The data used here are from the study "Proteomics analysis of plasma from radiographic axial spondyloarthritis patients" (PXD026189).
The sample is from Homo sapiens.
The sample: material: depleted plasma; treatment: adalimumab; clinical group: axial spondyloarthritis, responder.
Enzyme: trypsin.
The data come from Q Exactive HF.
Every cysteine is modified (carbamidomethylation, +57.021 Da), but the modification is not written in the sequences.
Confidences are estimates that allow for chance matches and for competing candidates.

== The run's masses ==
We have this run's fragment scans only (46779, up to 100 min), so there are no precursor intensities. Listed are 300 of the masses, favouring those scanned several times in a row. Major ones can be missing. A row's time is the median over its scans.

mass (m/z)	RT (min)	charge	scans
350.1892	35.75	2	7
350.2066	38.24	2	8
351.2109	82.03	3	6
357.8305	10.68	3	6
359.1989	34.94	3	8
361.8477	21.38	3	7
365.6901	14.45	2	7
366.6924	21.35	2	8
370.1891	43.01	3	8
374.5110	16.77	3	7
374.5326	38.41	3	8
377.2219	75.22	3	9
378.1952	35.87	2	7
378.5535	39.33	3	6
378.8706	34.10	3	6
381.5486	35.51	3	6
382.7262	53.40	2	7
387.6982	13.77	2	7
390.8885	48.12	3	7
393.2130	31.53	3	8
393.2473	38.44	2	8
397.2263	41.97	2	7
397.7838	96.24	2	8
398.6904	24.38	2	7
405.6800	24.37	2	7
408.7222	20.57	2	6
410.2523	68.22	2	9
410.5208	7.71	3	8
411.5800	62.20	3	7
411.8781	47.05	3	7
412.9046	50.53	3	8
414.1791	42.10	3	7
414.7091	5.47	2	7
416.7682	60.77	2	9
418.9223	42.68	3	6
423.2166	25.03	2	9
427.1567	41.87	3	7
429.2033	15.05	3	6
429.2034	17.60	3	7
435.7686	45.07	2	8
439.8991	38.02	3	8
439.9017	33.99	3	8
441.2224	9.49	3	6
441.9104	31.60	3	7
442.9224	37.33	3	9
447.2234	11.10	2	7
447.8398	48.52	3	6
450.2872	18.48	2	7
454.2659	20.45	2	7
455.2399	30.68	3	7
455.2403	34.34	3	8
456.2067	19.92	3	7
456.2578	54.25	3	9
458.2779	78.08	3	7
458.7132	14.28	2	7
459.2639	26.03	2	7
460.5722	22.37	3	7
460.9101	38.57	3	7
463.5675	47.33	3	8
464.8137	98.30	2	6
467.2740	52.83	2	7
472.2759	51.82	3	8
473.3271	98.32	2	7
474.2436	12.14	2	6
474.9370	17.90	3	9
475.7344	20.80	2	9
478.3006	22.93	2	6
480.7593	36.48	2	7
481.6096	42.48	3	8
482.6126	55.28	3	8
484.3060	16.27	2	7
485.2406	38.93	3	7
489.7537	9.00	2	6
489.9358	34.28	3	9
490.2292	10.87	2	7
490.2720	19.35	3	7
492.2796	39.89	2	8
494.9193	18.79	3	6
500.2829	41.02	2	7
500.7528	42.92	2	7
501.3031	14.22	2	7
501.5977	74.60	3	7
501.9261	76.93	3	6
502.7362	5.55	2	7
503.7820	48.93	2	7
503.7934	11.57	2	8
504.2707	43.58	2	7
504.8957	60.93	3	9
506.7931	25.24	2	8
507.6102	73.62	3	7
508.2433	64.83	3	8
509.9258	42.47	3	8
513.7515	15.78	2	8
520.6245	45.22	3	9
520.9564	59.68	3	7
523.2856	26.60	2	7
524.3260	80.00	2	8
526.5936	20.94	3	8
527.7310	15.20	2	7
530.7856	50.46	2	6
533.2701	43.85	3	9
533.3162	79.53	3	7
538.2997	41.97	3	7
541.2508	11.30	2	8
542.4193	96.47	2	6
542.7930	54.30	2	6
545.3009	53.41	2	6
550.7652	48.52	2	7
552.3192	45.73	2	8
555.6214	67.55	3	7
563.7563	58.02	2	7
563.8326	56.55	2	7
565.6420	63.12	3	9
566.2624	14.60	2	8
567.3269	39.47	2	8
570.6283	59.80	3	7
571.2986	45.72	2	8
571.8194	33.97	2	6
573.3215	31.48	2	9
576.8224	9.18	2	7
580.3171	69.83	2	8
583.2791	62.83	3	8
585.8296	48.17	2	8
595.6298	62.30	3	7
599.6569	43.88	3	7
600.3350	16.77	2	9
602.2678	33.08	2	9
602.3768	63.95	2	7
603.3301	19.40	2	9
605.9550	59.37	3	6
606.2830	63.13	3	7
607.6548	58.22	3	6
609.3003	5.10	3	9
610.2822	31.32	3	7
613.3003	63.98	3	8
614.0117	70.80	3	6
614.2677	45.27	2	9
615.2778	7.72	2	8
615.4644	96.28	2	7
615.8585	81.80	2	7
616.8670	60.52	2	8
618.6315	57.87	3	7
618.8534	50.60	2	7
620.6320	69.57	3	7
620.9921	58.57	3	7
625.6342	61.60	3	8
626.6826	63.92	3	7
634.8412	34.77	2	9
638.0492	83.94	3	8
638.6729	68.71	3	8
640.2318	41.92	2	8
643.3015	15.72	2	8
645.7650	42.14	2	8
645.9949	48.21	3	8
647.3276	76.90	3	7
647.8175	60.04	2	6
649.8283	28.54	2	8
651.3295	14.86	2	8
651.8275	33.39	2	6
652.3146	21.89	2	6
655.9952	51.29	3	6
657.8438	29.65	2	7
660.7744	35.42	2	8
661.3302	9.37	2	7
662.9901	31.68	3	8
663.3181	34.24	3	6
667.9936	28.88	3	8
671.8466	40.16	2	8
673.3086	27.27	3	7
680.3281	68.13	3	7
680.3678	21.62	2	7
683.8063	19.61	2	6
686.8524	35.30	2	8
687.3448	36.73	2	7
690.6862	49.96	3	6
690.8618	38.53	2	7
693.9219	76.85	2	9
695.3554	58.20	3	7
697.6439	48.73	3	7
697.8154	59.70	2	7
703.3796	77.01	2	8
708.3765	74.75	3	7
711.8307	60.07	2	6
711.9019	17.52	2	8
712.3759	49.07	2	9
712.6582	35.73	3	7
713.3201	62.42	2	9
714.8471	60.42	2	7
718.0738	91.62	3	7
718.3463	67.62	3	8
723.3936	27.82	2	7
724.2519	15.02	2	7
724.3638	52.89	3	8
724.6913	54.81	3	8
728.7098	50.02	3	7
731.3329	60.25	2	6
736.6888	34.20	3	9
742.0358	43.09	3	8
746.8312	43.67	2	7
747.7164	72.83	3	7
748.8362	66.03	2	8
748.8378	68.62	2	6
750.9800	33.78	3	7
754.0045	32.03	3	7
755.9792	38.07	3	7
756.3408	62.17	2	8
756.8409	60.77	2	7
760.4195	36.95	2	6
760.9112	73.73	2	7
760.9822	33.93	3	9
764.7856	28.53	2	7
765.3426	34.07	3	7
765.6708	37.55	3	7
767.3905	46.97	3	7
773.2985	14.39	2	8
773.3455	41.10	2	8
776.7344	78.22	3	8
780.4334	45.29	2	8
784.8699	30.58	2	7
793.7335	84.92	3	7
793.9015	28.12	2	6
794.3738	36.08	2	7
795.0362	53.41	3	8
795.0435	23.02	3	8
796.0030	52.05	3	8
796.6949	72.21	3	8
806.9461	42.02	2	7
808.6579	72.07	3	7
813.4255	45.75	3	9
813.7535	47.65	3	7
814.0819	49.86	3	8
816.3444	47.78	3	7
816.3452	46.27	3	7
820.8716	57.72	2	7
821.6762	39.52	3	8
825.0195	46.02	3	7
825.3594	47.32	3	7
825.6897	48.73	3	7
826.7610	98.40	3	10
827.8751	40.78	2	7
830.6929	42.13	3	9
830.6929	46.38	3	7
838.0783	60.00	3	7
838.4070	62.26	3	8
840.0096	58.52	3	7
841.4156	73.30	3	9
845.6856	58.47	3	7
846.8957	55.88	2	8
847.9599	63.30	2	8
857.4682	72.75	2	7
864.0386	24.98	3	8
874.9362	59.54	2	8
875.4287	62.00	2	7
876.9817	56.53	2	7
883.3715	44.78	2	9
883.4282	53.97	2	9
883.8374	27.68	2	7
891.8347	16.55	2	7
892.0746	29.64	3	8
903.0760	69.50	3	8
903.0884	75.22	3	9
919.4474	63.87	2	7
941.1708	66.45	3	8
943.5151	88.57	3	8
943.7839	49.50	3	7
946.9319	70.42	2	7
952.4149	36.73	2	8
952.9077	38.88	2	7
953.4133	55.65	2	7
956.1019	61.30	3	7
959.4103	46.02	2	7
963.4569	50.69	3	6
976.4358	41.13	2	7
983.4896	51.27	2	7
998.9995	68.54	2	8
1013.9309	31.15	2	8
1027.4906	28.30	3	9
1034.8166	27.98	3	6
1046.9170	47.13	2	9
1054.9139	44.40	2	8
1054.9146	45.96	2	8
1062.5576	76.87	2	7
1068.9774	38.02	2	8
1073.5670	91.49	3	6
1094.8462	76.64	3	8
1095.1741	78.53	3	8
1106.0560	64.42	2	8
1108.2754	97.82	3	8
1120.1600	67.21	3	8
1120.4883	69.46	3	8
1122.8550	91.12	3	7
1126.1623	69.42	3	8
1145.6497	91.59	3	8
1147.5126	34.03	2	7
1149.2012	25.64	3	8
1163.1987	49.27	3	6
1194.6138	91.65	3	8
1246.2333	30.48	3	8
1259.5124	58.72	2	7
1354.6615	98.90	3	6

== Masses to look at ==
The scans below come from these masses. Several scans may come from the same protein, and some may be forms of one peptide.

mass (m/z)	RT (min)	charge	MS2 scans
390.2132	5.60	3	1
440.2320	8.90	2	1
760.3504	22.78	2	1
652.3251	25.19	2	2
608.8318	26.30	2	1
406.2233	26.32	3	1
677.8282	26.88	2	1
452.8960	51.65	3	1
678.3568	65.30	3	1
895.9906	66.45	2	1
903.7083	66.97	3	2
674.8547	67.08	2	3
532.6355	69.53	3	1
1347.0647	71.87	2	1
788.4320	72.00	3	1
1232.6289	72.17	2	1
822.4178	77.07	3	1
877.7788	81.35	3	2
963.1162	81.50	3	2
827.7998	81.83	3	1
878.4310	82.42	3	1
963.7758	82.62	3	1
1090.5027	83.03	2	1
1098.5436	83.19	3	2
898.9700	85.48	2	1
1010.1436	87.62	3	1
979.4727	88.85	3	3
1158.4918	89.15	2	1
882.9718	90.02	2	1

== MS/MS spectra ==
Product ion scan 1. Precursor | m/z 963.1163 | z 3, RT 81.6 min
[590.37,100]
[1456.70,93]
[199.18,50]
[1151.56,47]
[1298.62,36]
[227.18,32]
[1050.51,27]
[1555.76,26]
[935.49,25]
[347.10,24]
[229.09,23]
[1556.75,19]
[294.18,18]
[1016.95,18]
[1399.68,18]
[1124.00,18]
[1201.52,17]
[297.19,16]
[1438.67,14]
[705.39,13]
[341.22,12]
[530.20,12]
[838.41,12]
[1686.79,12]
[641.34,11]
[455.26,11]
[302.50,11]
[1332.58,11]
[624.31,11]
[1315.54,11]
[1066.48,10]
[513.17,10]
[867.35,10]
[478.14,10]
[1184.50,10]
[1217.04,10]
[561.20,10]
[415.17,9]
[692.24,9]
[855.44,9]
Interpretation: LLNNWDVCADMVGTFTDTEDPAKFK [99%]
Source protein: Retinol-binding protein 4 (RBP4, P02753)
What each peak is: y2 +FK at 294.18, y5 +PAK at 590.37, y6 +D at 705.39, y8 +TE at 935.49, y9 +D at 1050.51, y10 +T at 1151.56, y11 +F at 1298.62, y12 +T at 1399.68, y13 +G at 1456.70, y14 +V at 1555.76, y15 +M at 1686.79, y18^2 +CAD at 1016.95, y19^2 +V at 1066.48, y20^2 +D at 1124.00, y21^2 +W at 1217.04, b2 +LL at 227.18, b3 +N at 341.22, b4 +N at 455.26, b5 +W at 641.34, b7 +DV at 855.44, b10 +CAD at 1201.52, b11 +M at 1332.58, y13-H2O at 1438.67, b5-NH3 at 624.31, b7-NH3 at 838.41, b10-NH3 at 1184.50, b11-NH3 at 1315.54, a2 at 199.18, int. NN at 229.09, int. PAK at 297.19, int. CAD at 347.10, int. NNW at 415.17, int. CADM at 478.14, int. NNWD at 530.20

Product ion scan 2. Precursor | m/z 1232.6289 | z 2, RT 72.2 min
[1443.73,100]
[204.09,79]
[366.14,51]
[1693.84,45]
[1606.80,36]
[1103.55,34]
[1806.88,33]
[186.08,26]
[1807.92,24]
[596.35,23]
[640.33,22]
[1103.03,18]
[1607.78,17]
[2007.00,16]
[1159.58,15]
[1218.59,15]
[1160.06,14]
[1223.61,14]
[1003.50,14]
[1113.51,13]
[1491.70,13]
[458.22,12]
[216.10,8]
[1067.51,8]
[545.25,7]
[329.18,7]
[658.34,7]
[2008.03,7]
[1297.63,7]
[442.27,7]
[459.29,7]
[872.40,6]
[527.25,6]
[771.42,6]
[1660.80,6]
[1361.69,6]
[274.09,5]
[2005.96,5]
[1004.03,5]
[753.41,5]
Interpretation: TNLESILSYPKDFTCVHQALK [99%]
Source protein: Plasma protease C1 inhibitor (SERPING1, P05155)
What each peak is: y4 at 459.29, y5 +H at 596.35, y9 at 1103.55, y10 +D at 1218.59, y12 +PK at 1443.73, y13 +Y at 1606.80, y14 +S at 1693.84, y17 +SIL at 2007.00, y17^2 at 1004.03, b2 +TN at 216.10, b3 +L at 329.18, b4 +E at 458.22, b5 +S at 545.25, b6 +I at 658.34, b7 +L at 771.42, b12 at 1361.69, b17 at 2005.96, b17^2 at 1003.50, b18^2 +Q at 1067.51, b19^2 +A at 1103.03, b20^2 +L at 1159.58, y4-NH3 at 442.27, b5-H2O at 527.25, b6-H2O at 640.33, b7-H2O at 753.41, p-H2O^2 at 1223.61

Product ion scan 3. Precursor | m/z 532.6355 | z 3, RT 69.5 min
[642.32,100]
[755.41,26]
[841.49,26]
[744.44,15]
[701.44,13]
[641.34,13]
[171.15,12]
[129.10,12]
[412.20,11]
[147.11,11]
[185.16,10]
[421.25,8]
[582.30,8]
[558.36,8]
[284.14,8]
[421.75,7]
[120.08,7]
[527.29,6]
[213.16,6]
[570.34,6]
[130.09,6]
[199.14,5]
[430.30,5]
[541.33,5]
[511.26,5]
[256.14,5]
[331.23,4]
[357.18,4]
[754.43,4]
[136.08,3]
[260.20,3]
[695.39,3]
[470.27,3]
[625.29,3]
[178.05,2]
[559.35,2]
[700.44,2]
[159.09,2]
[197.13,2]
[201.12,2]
Interpretation: LENREIQPPFKPK [75%]; LENREIPQPFKPK [15%]
Source protein: Protein kinase C alpha type (PRKCA, P17252), if the peptide is right
What each peak is, taking the likeliest candidate: y1 +K at 147.11, y7 at 841.49, y7^2 at 421.25, b5 at 642.32, b6 +I at 755.41, y1-H2O at 129.10, y1-NH3 at 130.09, b5-NH3 at 625.29, int. REIQ at 527.29, immonium F at 120.08

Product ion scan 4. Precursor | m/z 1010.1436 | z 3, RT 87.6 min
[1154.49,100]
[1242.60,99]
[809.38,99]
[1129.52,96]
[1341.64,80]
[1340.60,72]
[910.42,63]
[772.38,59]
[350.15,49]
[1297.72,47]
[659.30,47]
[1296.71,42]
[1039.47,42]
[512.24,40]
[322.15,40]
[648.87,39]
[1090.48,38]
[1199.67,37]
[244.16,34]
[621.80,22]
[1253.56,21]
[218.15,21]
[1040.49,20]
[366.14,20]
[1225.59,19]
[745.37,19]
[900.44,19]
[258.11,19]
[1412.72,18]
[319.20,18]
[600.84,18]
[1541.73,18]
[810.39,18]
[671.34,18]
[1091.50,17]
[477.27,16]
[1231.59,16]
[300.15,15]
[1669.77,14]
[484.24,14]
Interpretation: DPEGLFLQDNIVAEFSVDETGQM[Oxidation]SATAK [98%]
Source protein: Retinol-binding protein 4 (RBP4, P02753)
What each peak is: y2 +AK at 218.15, y3 +T at 319.20, y5 +SA at 477.27, y8 +GQM[Oxidation] at 809.38, y9 +T at 910.42, y10 +E at 1039.47, y11 +D at 1154.49, y12 +V at 1253.56, y13 +S at 1340.60, b5 at 512.24, b6 +F at 659.30, b7 +L at 772.38, b8 +Q at 900.44, b10 +DN at 1129.52, b11 +I at 1242.60, b13 +VA at 1412.72, b14 +E at 1541.73, b11-NH3 at 1225.59, a5 at 484.24, int. EGL at 300.15

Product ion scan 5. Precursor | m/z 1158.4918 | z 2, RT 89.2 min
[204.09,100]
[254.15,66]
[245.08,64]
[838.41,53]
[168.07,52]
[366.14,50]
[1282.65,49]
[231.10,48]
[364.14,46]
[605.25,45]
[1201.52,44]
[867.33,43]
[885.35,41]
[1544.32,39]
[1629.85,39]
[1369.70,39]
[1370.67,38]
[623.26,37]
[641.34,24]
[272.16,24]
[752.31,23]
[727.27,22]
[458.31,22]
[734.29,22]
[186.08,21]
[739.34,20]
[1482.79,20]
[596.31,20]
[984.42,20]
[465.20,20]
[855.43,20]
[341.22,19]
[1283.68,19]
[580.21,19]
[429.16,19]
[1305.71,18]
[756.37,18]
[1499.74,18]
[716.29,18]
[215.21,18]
Against scan 1, the neutral mass is about 571.36 Da lighter. Recurring here: that scan's b3, b5, b7 and b10. Moved by the same mass: that scan's y8 to 364.14 (y3 here), y10 to 580.21 (y5 here), y11 to 727.27 (y6 here), y13 to 885.35 (y8 here), y14 to 984.42 (y9 here).
Interpretation: LLNNWDVCADMVGTFTDTED [99%]
Source protein: Retinol-binding protein 4 (RBP4, P02753)
What each peak is: y3 +TED at 364.14, y5 +TD at 580.21, y6 +F at 727.27, y8 +GT at 885.35, y9 +V at 984.42, b3 +LLN at 341.22, b5 +NW at 641.34, b6 +D at 756.37, b7 +V at 855.43, b10 +CAD at 1201.52, y2-H2O at 245.08, y8-H2O at 867.33, b6-NH3 at 739.34, b7-NH3 at 838.41, int. TFTD at 465.20

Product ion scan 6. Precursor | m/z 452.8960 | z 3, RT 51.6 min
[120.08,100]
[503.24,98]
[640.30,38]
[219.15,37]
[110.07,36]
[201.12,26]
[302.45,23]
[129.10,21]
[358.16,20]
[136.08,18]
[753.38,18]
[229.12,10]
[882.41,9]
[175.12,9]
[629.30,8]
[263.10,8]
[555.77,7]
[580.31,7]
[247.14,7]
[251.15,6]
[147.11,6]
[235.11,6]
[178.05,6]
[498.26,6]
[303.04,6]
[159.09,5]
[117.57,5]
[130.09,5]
Interpretation: VFDLELHPACR [99%]
Source protein: Procollagen C-endopeptidase enhancer 1 (PCOLCE, Q15113)
What each peak is: y1 +R at 175.12, y4 +PAC at 503.24, y5 +H at 640.30, y6 +L at 753.38, y7 +E at 882.41, y8^2 +L at 498.26, y9^2 +D at 555.77, y10^2 +F at 629.30, b2 +VF at 247.14, a2 at 219.15, int. DL-CO at 201.12, int. DL at 229.12, int. LH at 251.15, int. FD at 263.10, int. DLE at 358.16, immonium H at 110.07, immonium F at 120.08

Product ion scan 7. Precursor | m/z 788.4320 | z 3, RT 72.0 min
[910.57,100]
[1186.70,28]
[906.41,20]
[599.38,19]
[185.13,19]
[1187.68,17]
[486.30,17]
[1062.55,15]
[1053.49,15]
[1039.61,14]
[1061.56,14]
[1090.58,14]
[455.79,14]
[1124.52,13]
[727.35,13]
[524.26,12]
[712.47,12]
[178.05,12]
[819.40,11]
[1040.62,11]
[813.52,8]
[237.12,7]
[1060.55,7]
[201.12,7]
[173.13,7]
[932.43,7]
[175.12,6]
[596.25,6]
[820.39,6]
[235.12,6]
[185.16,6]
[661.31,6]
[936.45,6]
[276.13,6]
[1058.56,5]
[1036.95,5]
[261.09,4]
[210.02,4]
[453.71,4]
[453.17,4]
Interpretation: AIMEKLEM[Oxidation]SKFQ[Deamidated]PTLLTLPR [60%]; AIM[Oxidation]EKLEMSKFQ[Deamidated]PTLLTLPR [30%]
Source protein: Plasma protease C1 inhibitor (SERPING1, P05155)
What each peak is, taking the likeliest candidate: y1 +R at 175.12, y4 +TLP at 486.30, y5 +L at 599.38, y6 +L at 712.47, y7 +T at 813.52, y8 +P at 910.57, y8^2 at 455.79, y9 +Q[Deamidated] at 1039.61, b2 +AI at 185.13, b12^2 at 727.35, int. ME at 261.09

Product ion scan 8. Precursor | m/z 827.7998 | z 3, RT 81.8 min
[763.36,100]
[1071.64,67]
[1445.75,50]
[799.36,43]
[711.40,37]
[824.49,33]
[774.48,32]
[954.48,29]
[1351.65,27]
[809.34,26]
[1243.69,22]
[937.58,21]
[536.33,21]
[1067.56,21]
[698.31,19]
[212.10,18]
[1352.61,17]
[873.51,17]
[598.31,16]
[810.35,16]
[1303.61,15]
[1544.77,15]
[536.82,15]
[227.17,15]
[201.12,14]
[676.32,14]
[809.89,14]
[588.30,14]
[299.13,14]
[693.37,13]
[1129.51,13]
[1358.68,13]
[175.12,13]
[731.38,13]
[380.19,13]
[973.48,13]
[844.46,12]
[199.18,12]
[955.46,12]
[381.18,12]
Interpretation: PNSVSLIILVSDGDPTVGELKLSK [90%]
Source protein: Inter-alpha-trypsin inhibitor heavy chain H2 (ITIH2, P19823)
What each peak is: y7 at 774.48, y10 +PTV at 1071.64, y10^2 at 536.33, y12 +GD at 1243.69, y14 +SD at 1445.75, b2 +PN at 212.10, b3 +S at 299.13, b6 +VSL at 598.31, b7 +I at 711.40, b8 +I at 824.49, b9 +L at 937.58, b4-H2O at 380.19, b4-NH3 at 381.18

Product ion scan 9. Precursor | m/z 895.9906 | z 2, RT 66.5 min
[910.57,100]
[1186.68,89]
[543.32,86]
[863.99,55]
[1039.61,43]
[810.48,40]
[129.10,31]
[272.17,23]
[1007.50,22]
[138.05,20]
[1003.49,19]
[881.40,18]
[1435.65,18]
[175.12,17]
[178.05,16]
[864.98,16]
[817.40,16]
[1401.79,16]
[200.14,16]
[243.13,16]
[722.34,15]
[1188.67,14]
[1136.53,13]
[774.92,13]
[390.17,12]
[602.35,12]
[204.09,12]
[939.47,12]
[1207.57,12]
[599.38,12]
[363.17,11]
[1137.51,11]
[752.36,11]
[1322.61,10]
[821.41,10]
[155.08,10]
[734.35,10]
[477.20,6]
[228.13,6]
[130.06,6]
Interpretation: LEM[Oxidation]SKFQ[Deamidated]PTLLTLPR [99%]
Source protein: Plasma protease C1 inhibitor (SERPING1, P05155)
What each peak is: y1 +R at 175.12, y2 +P at 272.17, y5 +LTL at 599.38, y8 +PTL at 910.57, y9 +Q[Deamidated] at 1039.61, y10 +F at 1186.68, y12 +SK at 1401.79, y13^2 +M[Oxidation] at 774.92, b2 +LE at 243.13, b3 +M[Oxidation] at 390.17, b4 +S at 477.20, b6 +KF at 752.36, b7 +Q[Deamidated] at 881.40, b6-H2O at 734.35, b7-CH4SO at 817.40, p-CH4SO^2 at 863.99, int. M[Oxidation]SK at 363.17

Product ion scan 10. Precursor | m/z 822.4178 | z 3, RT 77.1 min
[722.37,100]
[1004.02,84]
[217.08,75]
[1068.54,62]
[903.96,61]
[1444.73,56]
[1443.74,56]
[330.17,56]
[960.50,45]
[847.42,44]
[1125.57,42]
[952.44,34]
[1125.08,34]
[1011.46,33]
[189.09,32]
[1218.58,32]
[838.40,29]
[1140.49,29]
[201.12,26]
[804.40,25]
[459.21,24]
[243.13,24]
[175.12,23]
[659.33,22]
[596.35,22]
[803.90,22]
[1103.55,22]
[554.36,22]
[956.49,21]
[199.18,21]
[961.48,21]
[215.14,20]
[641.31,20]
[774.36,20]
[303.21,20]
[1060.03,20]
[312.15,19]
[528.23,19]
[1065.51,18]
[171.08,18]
Compared with scan 2, this peptide measures about 0.99 Da heavier. Shared peaks include scan 2's y5, y10, y12 and y17^2. Moved by the same mass: scan 2's b2 to 217.08, b3 to 330.17, b4 to 459.21, b6 to 659.33.
Interpretation: TN[Deamidated]LESILSYPKDFTCVHQALK [95%]
Source protein: Plasma protease C1 inhibitor (SERPING1, P05155)
What each peak is: y5 at 596.35, y8 +TCV at 956.49, y10 +DF at 1218.58, y12 +PK at 1443.74, y12^2 at 722.37, y13^2 +Y at 803.90, y14^2 +S at 847.42, y15^2 +L at 903.96, y16^2 +I at 960.50, y17^2 +S at 1004.02, y18^2 +E at 1068.54, y19^2 +L at 1125.08, b2 +TN[Deamidated] at 217.08, b3 +L at 330.17, b4 +E at 459.21, b6 +SI at 659.33, y18-NH3^2 at 1060.03, b3-H2O at 312.15, b5-H2O at 528.23, b6-H2O at 641.31, a2 at 189.09, int. SI at 201.12, int. LE-CO at 215.14, int. LE at 243.13, y13^2 M+1 at 804.40

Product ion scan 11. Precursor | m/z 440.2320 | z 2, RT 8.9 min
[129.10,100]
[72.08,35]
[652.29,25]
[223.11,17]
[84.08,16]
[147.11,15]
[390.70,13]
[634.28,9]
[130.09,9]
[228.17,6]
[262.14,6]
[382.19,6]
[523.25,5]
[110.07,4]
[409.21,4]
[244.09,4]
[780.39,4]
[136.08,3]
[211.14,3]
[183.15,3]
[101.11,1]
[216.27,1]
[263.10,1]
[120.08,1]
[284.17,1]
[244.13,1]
Interpretation: VKENFDK [99%]
Source protein: Retinol-binding protein 4 (RBP4, P02753) (or a close relative)
What each peak is: y1 +K at 147.11, y2 +D at 262.14, y3 +F at 409.21, y4 +N at 523.25, y5 +E at 652.29, y6 +K at 780.39, y6^2 at 390.70, b2 +VK at 228.17, y1-H2O at 129.10, y1-NH3 at 130.09, y2-H2O at 244.13, y5-H2O at 634.28, y6-NH3^2 at 382.19, b2-NH3 at 211.14, int. EN at 244.09, int. FD at 263.10, immonium V at 72.08, immonium K-NH3 at 84.08, immonium K at 101.11, immonium F at 120.08

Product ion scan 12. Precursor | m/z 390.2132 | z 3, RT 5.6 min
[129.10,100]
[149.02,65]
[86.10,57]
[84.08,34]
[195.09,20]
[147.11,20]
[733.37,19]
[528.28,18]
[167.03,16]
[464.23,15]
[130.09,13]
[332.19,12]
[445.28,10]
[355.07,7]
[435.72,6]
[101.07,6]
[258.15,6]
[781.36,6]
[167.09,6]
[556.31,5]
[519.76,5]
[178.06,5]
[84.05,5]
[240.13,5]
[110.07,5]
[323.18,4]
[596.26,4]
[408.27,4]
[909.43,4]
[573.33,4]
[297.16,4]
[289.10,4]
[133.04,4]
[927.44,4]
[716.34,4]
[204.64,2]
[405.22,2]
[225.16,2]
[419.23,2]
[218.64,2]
Interpretation: LKGHCQLGQK [99%]
Source protein: Complement component C6 (C6, P13671)
What each peak is: y1 +K at 147.11, y3 +GQ at 332.19, y4 +L at 445.28, y5 +Q at 573.33, y6 +C at 733.37, y7^2 +H at 435.72, y8 +G at 927.44, y8^2 at 464.23, y9^2 +K at 528.28, b4^2 at 218.64, b7^2 +CQL at 419.23, y1-H2O at 129.10, y1-NH3 at 130.09, y2-NH3 at 258.15, y5-NH3 at 556.31, y6-NH3 at 716.34, y9-NH3^2 at 519.76, b2-NH3 at 225.16, int. GH-CO at 167.09, int. GH at 195.09, int. CQ at 289.10, int. KGH at 323.18, immonium Q-NH3 at 84.05, immonium K-NH3 at 84.08, immonium L/I at 86.10, immonium Q at 101.07, immonium H at 110.07, immonium C(cam) at 133.04

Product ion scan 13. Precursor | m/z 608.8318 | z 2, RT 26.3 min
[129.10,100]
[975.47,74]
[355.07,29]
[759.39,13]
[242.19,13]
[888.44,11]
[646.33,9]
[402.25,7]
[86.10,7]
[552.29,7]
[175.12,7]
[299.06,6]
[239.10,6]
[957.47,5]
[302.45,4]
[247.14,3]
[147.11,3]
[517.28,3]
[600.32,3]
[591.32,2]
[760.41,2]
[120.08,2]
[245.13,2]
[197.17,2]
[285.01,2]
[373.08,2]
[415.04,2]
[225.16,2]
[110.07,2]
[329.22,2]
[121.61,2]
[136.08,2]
Interpretation: LKSELEDNIR [99%]
Source protein: Apolipoprotein L1 (APOL1, O14791)
What each peak is: y1 +R at 175.12, y3 +NI at 402.25, y4 +D at 517.28, y5 +E at 646.33, y6 +L at 759.39, y7 +E at 888.44, y8 +S at 975.47, y9^2 +K at 552.29, b2 +LK at 242.19, b3 +S at 329.22, y8-H2O at 957.47, b2-NH3 at 225.16, p-NH3^2 at 600.32, immonium L/I at 86.10

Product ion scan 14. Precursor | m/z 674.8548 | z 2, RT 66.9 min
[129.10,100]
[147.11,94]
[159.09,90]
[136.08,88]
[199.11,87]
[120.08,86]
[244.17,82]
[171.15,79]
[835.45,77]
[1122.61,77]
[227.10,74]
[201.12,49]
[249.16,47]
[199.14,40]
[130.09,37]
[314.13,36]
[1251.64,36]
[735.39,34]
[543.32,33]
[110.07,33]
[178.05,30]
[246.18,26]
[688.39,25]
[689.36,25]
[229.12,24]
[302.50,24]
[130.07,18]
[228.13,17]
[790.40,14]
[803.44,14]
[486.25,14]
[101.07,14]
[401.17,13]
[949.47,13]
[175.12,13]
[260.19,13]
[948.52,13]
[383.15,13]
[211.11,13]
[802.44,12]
Interpretation: PESSIFIEDAIK [99%]
Source protein: Apolipoprotein L1 (APOL1, O14791)
What each peak is: y1 +K at 147.11, y2 +I at 260.19, y6 at 688.39, y7 +F at 835.45, y10 +SSI at 1122.61, y11 +E at 1251.64, b2 +PE at 227.10, b3 +S at 314.13, b4 +S at 401.17, y1-H2O at 129.10, y1-NH3 at 130.09, b4-H2O at 383.15, a2 at 199.11, int. SI at 201.12, immonium F at 120.08

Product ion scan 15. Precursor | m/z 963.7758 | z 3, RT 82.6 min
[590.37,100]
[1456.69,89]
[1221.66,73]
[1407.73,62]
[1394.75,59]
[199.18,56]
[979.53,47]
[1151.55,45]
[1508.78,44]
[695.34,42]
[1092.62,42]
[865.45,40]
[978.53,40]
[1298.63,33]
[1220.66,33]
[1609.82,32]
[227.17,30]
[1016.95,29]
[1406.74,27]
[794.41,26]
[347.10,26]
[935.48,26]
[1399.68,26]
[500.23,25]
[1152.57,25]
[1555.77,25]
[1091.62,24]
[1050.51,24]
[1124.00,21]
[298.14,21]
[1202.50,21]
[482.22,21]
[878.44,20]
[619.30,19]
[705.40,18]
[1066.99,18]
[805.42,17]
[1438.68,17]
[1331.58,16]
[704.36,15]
Interpretation: LLNN[Deamidated]WDVCADMVGTFTDTEDPAKFK picked at isotope +1 [45%]; LLN[Deamidated]NWDVCADMVGTFTDTEDPAKFK picked at isotope +1 [45%]
Source protein: Retinol-binding protein 4 (RBP4, P02753)
What each peak is, taking the likeliest candidate: y5 at 590.37, y6 +D at 705.40, y8 +TE at 935.48, y9 +D at 1050.51, y10 +T at 1151.55, y11 +F at 1298.63, y12 +T at 1399.68, y13 +G at 1456.69, y14 +V at 1555.77, y18^2 at 1016.95, y20^2 +DV at 1124.00, y23^2 +NN[Deamidated]W at 1331.58, b2 +LL at 227.17, b10 at 1202.50, y13-H2O at 1438.68, a2 at 199.18, int. CAD at 347.10

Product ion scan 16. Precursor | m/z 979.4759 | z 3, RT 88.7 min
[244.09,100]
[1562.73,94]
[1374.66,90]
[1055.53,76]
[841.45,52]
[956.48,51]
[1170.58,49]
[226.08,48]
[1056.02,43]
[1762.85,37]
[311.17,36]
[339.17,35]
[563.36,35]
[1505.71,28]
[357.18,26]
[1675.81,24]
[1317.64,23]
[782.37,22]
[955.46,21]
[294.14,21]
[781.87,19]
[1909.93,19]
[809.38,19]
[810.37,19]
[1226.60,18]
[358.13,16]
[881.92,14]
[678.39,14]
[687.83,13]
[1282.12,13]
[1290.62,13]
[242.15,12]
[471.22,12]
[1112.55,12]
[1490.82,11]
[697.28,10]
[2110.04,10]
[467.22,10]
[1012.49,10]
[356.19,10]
Interpretation: ENIQDNISLFSLGMGFDVDYDFLKR [99%]
Source protein: Inter-alpha-trypsin inhibitor heavy chain H2 (ITIH2, P19823)
What each peak is: y4 at 563.36, y5 +D at 678.39, y6 +Y at 841.45, y7 +D at 956.48, y9 +DV at 1170.58, y10 +F at 1317.64, y11^2 +G at 687.83, y12 +M at 1505.71, y13^2 +G at 781.87, y14 +L at 1675.81, y15 +S at 1762.85, y15^2 at 881.92, y16 +F at 1909.93, y16^2 at 955.46, y18 +SL at 2110.04, y21^2 +DNI at 1226.60, y22^2 +Q at 1290.62, b2 +EN at 244.09, b3 +I at 357.18, b14 at 1562.73, y22-NH3^2 at 1282.12, b2-H2O at 226.08, b3-H2O at 339.17, b4-H2O at 467.22, b6-NH3 at 697.28, b7-H2O at 809.38, b7-NH3 at 810.37, int. IQ at 242.15, int. NIQ at 356.19, int. QDN at 358.13, int. NIQD at 471.22, y13^2 M+1 at 782.37

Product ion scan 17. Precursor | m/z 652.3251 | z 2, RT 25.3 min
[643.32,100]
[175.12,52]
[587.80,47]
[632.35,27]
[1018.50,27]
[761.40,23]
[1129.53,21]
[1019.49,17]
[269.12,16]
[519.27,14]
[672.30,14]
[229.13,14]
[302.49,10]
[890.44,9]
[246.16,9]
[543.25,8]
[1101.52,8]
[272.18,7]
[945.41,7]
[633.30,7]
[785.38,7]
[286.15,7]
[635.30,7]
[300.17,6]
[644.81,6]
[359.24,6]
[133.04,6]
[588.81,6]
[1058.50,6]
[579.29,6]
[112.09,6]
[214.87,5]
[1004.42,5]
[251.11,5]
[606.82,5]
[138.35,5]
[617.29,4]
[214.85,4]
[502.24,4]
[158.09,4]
Interpretation: Q[Deamidated]RQEELCLAR [99%]
Source protein: Retinol-binding protein 4 (RBP4, P02753)
What each peak is: y1 +R at 175.12, y2 +A at 246.16, y3 +L at 359.24, y4 +C at 519.27, y5 +L at 632.35, y6 +E at 761.40, y7 +E at 890.44, y8 +Q at 1018.50, y9^2 +R at 587.80, b2 +Q[Deamidated]R at 286.15, b4 +QE at 543.25, b5 +E at 672.30, b6 +L at 785.38, b7 +C at 945.41, b8 +L at 1058.50, b9 +A at 1129.53, y1-NH3 at 158.09, y2-NH3 at 229.13, y4-NH3 at 502.24, y9-NH3^2 at 579.29, b2-NH3 at 269.12, p-H2O^2 at 643.32, immonium R-NH3 at 112.09, immonium C(cam) at 133.04

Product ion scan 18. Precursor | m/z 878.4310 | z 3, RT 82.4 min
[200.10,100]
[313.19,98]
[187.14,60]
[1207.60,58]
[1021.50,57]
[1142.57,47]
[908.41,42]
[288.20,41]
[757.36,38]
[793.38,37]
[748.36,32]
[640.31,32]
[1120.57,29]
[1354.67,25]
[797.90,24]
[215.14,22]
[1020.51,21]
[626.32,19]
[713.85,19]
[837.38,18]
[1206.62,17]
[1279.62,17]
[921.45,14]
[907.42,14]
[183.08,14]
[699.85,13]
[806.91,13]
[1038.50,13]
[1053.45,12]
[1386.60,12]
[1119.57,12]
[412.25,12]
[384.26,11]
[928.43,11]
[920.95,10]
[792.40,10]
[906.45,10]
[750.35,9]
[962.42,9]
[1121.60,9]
Interpretation: TILDDLRAEDHFSVIDFNQ[Deamidated]N[Deamidated]IR [60%]; TILDDLRAEDHFSVIDFN[Deamidated]QN[Deamidated]IR [25%]
Source protein: Inter-alpha-trypsin inhibitor heavy chain H2 (ITIH2, P19823)
What each peak is, taking the likeliest candidate: y2 +IR at 288.20, y6 at 793.38, y7 +D at 908.41, y8 +I at 1021.50, y9 +V at 1120.57, y10 +S at 1207.60, y11 +F at 1354.67, y17^2 at 1038.50, b2 +TI at 215.14, b10 at 1142.57, b11 +H at 1279.62, b11^2 at 640.31, b12^2 +F at 713.85, b13^2 +S at 757.36, b14^2 +V at 806.91, b16^2 +ID at 920.95, b13-H2O^2 at 748.36, b14-H2O^2 at 797.90, a2 at 187.14, b16^2 M+1 at 921.45

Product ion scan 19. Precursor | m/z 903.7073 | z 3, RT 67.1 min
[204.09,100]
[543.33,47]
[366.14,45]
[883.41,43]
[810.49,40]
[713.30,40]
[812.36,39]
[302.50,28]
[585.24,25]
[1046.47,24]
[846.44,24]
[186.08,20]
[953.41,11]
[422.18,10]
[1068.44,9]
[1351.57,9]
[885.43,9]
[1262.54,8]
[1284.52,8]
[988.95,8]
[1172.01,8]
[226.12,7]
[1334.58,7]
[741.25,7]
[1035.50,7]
Interpretation: GNDDHW[Oxidation]IVDTDYDTYAVQYSCR [70%]
Source protein: Retinol-binding protein 4 (RBP4, P02753), if the peptide is right
What each peak is: y3 +SCR at 422.18, y4 +Y at 585.24, y5 +Q at 713.30, y6 +V at 812.36, y7 +A at 883.41, y8 +Y at 1046.47, y10 +DT at 1262.54, b6 at 741.25, b8 +IV at 953.41, b9 +D at 1068.44, b11 +TD at 1284.52

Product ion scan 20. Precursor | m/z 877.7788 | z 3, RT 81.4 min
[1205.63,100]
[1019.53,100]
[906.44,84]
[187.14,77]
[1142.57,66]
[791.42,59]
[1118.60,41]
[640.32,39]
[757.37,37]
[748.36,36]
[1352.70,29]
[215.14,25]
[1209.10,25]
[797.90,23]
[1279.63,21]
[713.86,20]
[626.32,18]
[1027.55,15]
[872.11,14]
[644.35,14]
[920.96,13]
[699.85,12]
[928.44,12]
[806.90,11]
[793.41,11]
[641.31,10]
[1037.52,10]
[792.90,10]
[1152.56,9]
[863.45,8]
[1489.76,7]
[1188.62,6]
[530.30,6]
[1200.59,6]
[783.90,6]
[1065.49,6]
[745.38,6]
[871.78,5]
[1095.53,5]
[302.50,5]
Interpretation: TILDDLRAEDHFSVIDFNQNIR [99%]
Source protein: Inter-alpha-trypsin inhibitor heavy chain H2 (ITIH2, P19823)
What each peak is: y4 at 530.30, y5 +N at 644.35, y6 +F at 791.42, y7 +D at 906.44, y8 +I at 1019.53, y9 +V at 1118.60, y10 +S at 1205.63, y11 +F at 1352.70, y12 +H at 1489.76, y12^2 at 745.38, y17^2 at 1037.52, y19^2 +DD at 1152.56, y20^2 +L at 1209.10, b2 +TI at 215.14, b9 at 1027.55, b10 +D at 1142.57, b11 +H at 1279.63, b11^2 at 640.32, b12^2 +F at 713.86, b13^2 +S at 757.37, b14^2 +V at 806.90, b15^2 +I at 863.45, b16^2 +D at 920.96, y20-NH3^2 at 1200.59, b13-H2O^2 at 748.36, b14-H2O^2 at 797.90, a2 at 187.14, p-H2O^3 at 871.78, p-NH3^3 at 872.11

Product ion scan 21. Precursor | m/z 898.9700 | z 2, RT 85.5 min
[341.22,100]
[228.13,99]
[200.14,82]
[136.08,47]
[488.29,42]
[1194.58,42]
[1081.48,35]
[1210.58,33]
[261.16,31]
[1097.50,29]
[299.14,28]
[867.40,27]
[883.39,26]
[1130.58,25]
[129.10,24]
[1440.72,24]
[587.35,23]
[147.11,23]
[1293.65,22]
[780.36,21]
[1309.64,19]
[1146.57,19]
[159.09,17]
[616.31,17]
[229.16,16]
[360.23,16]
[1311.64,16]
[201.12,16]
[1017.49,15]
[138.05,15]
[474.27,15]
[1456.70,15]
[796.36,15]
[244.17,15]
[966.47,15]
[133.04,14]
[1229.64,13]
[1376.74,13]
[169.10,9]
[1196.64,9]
Interpretation: NILFVIDVSGSM[Oxidation]W[Oxidation]GVK [30%]
Source protein: Inter-alpha-trypsin inhibitor heavy chain H2 (ITIH2, P19823), if the peptide is right
What each peak is: y1 +K at 147.11, y7 at 796.36, y8 +S at 883.39, y10 +DV at 1097.50, y11 +I at 1210.58, y12 +V at 1309.64, y13 +F at 1456.70, b2 +NI at 228.13, b3 +L at 341.22, b4 +F at 488.29, b5 +V at 587.35, y1-H2O at 129.10, y2-NH3 at 229.16, y11-CH4SO at 1146.57, a2 at 200.14, int. LF at 261.16, int. LFV at 360.23, immonium W at 159.09

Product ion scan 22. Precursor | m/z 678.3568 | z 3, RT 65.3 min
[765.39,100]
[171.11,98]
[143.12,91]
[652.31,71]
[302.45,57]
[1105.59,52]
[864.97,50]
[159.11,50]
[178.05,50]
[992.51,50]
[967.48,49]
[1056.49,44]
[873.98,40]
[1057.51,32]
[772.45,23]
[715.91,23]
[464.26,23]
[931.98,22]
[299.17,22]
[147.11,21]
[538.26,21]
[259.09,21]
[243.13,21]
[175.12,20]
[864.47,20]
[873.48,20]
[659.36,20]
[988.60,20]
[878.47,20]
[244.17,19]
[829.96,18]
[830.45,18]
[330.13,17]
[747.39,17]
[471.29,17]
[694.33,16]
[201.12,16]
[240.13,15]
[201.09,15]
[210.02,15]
Interpretation: VAQ[Deamidated]ELEEKLNILNNNYK [50%]
Source protein: Apolipoprotein L1 (APOL1, O14791), if the peptide is right
What each peak is: y1 +K at 147.11, y4 +NNY at 538.26, y5 +N at 652.31, y6 +L at 765.39, y7 +I at 878.47, y8 +N at 992.51, y9 +L at 1105.59, y15^2 at 931.98, y16^2 +A at 967.48, b2 +VA at 171.11, a2 at 143.12, int. AQ[Deamidated] at 201.09, int. EL at 243.13, int. Q[Deamidated]E at 259.09, int. AQ[Deamidated]E at 330.13

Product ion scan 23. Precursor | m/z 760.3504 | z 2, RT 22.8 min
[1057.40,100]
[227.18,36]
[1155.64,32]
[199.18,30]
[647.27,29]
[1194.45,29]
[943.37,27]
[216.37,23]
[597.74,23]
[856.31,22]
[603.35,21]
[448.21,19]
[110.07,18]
Interpretation: LIVHNGYCDGRSE [90%]
Source protein: Retinol-binding protein 4 (RBP4, P02753)
What each peak is: y4 at 448.21, y8 at 943.37, y9 +N at 1057.40, y10 +H at 1194.45, y10^2 at 597.74, y11^2 +V at 647.27, b2 +LI at 227.18, a2 at 199.18, immonium H at 110.07

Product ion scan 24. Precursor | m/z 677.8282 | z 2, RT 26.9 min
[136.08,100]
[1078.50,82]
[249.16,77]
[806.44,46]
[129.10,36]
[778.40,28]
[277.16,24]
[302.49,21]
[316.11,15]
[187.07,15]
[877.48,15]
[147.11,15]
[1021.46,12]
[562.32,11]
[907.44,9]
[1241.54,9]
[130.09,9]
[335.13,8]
Interpretation: IYGNQ[Deamidated]DTSSQLK [95%]
Source protein: Inter-alpha-trypsin inhibitor heavy chain H2 (ITIH2, P19823)
What each peak is: y1 +K at 147.11, y5 at 562.32, y7 +DT at 778.40, y8 +Q[Deamidated] at 907.44, y9 +N at 1021.46, y10 +G at 1078.50, b2 +IY at 277.16, y1-H2O at 129.10, y1-NH3 at 130.09, a2 at 249.16, int. YGN at 335.13, immonium Y at 136.08

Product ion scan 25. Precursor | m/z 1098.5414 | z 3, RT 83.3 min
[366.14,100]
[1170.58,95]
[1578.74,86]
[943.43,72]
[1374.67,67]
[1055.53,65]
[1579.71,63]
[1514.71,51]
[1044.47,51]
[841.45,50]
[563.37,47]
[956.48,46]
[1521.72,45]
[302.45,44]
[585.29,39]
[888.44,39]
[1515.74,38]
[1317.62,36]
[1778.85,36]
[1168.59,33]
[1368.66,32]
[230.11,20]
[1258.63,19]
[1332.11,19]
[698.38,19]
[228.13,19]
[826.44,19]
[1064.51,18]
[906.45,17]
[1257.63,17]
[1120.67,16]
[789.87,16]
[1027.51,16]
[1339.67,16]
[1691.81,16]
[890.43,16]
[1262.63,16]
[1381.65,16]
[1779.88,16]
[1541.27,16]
Against scan 16, the neutral mass is about 357.20 Da heavier. The peaks in common include scan 16's y4, y6, y7, y9 and y10.
Interpretation: NVKENIQDNISLFSLGM[Oxidation]GFDVDYDFLKR [99%]
Source protein: Inter-alpha-trypsin inhibitor heavy chain H2 (ITIH2, P19823)
What each peak is: y4 at 563.37, y6 +YD at 841.45, y7 +D at 956.48, y9 +DV at 1170.58, y10 +F at 1317.62, y11 +G at 1374.67, y12 +M[Oxidation] at 1521.72, y13 +G at 1578.74, y13^2 at 789.87, y14 +L at 1691.81, y15 +S at 1778.85, b5 at 585.29, b6 +I at 698.38, b7 +Q at 826.44, b9 +DN at 1055.53, b10 +I at 1168.59, a9 at 1027.51, int. NI at 228.13

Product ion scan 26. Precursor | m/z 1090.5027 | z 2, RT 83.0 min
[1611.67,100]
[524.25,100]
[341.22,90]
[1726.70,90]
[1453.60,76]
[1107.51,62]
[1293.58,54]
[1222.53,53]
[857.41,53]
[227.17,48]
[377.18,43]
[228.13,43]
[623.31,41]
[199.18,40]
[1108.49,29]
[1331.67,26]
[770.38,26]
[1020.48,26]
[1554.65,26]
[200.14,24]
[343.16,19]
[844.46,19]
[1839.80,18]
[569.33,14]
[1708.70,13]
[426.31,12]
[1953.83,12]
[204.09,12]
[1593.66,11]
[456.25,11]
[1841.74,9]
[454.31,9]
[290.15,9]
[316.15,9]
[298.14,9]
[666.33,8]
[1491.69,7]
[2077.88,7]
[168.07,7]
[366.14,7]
Interpretation: LLNLDGTCADSYSFVFSRD [99%]
Source protein: Retinol-binding protein 4 (RBP4, P02753)
What each peak is: y2 +RD at 290.15, y3 +S at 377.18, y4 +F at 524.25, y5 +V at 623.31, y6 +F at 770.38, y7 +S at 857.41, y8 +Y at 1020.48, y9 +S at 1107.51, y10 +D at 1222.53, y11 +A at 1293.58, y12 +C at 1453.60, y13 +T at 1554.65, y14 +G at 1611.67, y15 +D at 1726.70, y16 +L at 1839.80, y17 +N at 1953.83, b2 +LL at 227.17, b3 +N at 341.22, b4 +L at 454.31, b5 +D at 569.33, y14-H2O at 1593.66, y15-H2O at 1708.70, a2 at 199.18, a4 at 426.31, int. LN-CO at 200.14, int. LN at 228.13, int. NLD at 343.16, int. LNLD at 456.25

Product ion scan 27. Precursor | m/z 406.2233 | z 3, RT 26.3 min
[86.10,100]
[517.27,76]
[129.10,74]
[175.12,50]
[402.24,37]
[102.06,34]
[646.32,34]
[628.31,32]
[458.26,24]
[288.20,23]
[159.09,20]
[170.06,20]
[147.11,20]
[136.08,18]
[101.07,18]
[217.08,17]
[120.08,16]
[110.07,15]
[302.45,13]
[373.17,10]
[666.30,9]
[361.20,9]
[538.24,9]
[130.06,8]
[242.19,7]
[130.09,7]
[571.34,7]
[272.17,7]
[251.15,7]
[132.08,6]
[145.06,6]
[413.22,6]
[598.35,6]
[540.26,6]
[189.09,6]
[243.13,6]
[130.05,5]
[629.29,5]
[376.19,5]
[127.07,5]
The same neutral mass as scan 13, in a different charge state and at about the same time. Recurring here: that scan's b2, y1, y3, y4 and y5.
Interpretation: LKSELEDNIR [99%]
Source protein: Apolipoprotein L1 (APOL1, O14791)
What each peak is: y1 +R at 175.12, y2 +I at 288.20, y3 +N at 402.24, y4 +D at 517.27, y5 +E at 646.32, b2 +LK at 242.19, b4 +SE at 458.26, b5 +L at 571.34, y5-H2O at 628.31, y5-NH3 at 629.29, int. SE-CO at 189.09, int. SE at 217.08, int. EL at 243.13, immonium L/I at 86.10, immonium E at 102.06

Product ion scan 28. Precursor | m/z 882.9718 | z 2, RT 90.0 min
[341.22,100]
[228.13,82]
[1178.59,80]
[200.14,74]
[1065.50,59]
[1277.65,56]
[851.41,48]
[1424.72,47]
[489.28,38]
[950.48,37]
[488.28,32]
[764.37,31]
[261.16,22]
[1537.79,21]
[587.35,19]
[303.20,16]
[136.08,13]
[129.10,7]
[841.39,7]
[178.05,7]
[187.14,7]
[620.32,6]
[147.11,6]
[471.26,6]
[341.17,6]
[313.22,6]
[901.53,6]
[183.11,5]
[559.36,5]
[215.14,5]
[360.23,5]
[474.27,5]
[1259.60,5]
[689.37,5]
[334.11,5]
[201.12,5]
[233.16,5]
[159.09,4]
Interpretation: NILFVIDVSGSMWGVK [99%]
Source protein: Inter-alpha-trypsin inhibitor heavy chain H2 (ITIH2, P19823)
What each peak is: y1 +K at 147.11, y3 +GV at 303.20, y4 +W at 489.28, y5 +M at 620.32, y7 +GS at 764.37, y8 +S at 851.41, y9 +V at 950.48, y10 +D at 1065.50, y11 +I at 1178.59, y12 +V at 1277.65, y13 +F at 1424.72, y14 +L at 1537.79, b2 +NI at 228.13, b3 +L at 341.22, b4 +F at 488.28, b5 +V at 587.35, y1-H2O at 129.10, b4-NH3 at 471.26, a2 at 200.14, a3 at 313.22, a5 at 559.36, int. LF-CO at 233.16, int. LF at 261.16, int. LFV at 360.23, immonium W at 159.09

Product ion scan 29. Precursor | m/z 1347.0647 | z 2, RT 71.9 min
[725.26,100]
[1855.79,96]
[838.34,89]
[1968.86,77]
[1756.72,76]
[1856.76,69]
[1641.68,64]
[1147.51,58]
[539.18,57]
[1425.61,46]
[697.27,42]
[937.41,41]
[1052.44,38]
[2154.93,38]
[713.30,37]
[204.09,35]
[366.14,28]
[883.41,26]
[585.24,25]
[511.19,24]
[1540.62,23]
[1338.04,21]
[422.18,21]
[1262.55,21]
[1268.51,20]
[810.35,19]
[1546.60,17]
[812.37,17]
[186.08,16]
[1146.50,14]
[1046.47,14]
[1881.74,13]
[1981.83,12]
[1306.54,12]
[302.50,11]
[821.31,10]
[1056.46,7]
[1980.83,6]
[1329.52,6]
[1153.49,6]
Interpretation: GNDDHWIVDTDYDTYAVQYSCR [99%]
Source protein: Retinol-binding protein 4 (RBP4, P02753)
What each peak is: y3 +SCR at 422.18, y4 +Y at 585.24, y5 +Q at 713.30, y6 +V at 812.37, y7 +A at 883.41, y8 +Y at 1046.47, y9 +T at 1147.51, y10 +D at 1262.55, y11 +Y at 1425.61, y12 +D at 1540.62, y13 +T at 1641.68, y14 +D at 1756.72, y15 +V at 1855.79, y16 +I at 1968.86, y17 +W at 2154.93, y18^2 +H at 1146.50, b5 at 539.18, b6 +W at 725.26, b7 +I at 838.34, b8 +V at 937.41, b9 +D at 1052.44, b10 +T at 1153.49, b11 +D at 1268.51, b13 +YD at 1546.60, b16 +TYA at 1881.74, b17 +V at 1980.83, b7-NH3 at 821.31, a5 at 511.19, a6 at 697.27, a7 at 810.35, p-H2O^2 at 1338.04, b17 M+1 at 1981.83

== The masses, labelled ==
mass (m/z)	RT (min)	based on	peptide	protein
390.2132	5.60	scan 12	LKGHCQLGQK	C6
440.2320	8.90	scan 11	VKENFDK	RBP4 (or a close relative)
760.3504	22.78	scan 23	LIVHNGYCDGRSE	RBP4
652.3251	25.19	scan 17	Q[Deamidated]RQEELCLAR	RBP4
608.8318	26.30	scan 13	LKSELEDNIR	APOL1
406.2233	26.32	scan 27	LKSELEDNIR	APOL1
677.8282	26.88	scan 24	IYGNQ[Deamidated]DTSSQLK	ITIH2
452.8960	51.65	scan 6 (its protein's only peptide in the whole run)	VFDLELHPACR	PCOLCE (rests on one peptide)
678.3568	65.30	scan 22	VAQ[Deamidated]ELEEKLNILNNNYK (uncertain)	APOL1, if the peptide is right
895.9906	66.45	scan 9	LEM[Oxidation]SKFQ[Deamidated]PTLLTLPR	SERPING1
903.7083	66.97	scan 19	GNDDHW[Oxidation]IVDTDYDTYAVQYSCR (uncertain)	RBP4, if the peptide is right
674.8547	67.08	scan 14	PESSIFIEDAIK	APOL1
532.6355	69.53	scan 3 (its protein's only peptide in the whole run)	LENREIQPPFKPK (uncertain)	PRKCA, if the peptide is right (rests on one peptide)
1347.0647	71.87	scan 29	GNDDHWIVDTDYDTYAVQYSCR	RBP4
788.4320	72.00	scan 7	AIMEKLEM[Oxidation]SKFQ[Deamidated]PTLLTLPR (site uncertain)	SERPING1
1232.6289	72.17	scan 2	TNLESILSYPKDFTCVHQALK	SERPING1
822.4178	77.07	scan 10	TN[Deamidated]LESILSYPKDFTCVHQALK	SERPING1
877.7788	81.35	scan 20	TILDDLRAEDHFSVIDFNQNIR	ITIH2
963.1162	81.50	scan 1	LLNNWDVCADMVGTFTDTEDPAKFK	RBP4
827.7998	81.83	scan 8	PNSVSLIILVSDGDPTVGELKLSK	ITIH2
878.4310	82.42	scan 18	TILDDLRAEDHFSVIDFNQ[Deamidated]N[Deamidated]IR (site uncertain)	ITIH2
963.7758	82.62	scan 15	LLNN[Deamidated]WDVCADMVGTFTDTEDPAKFK picked at isotope +1 (uncertain)	RBP4
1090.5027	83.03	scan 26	LLNLDGTCADSYSFVFSRD	RBP4
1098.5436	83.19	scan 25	NVKENIQDNISLFSLGM[Oxidation]GFDVDYDFLKR	ITIH2
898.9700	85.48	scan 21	NILFVIDVSGSM[Oxidation]W[Oxidation]GVK (only a guess)	ITIH2, if the peptide is right
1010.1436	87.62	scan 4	DPEGLFLQDNIVAEFSVDETGQM[Oxidation]SATAK	RBP4
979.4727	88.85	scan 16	ENIQDNISLFSLGMGFDVDYDFLKR	ITIH2
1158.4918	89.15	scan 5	LLNNWDVCADMVGTFTDTED	RBP4
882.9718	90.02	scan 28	NILFVIDVSGSMWGVK	ITIH2

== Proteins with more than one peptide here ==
- Scans 1, 4, 5, 11, 15, 17, 23, 26 and 29: 8 peptides of Retinol-binding protein 4 (RBP4, P02753). These scans cover residues 29-35, 49-76, 81-105, 118-158, 172-181 and 185-197 of its 201 residues. 1 of the peptides could also come from a close relative. Scan 19 may belong here too.
- Scans 2, 7, 9 and 10: 3 peptides of Plasma protease C1 inhibitor (SERPING1, P05155). These scans cover residues 191-211 and 381-400 of its 500 residues.
- Scans 8, 16, 18, 20, 24, 25 and 28: 6 peptides of Inter-alpha-trypsin inhibitor heavy chain H2 (ITIH2, P19823). These scans cover residues 310-325, 335-356, 410-433, 437-464 and 476-487 of its 946 residues. Scan 21 may belong here too.
- Scans 13, 14 and 27: 2 peptides of Apolipoprotein L1 (APOL1, O14791). These scans cover residues 62-73 and 147-156 of its 398 residues. Scan 22 may belong here too.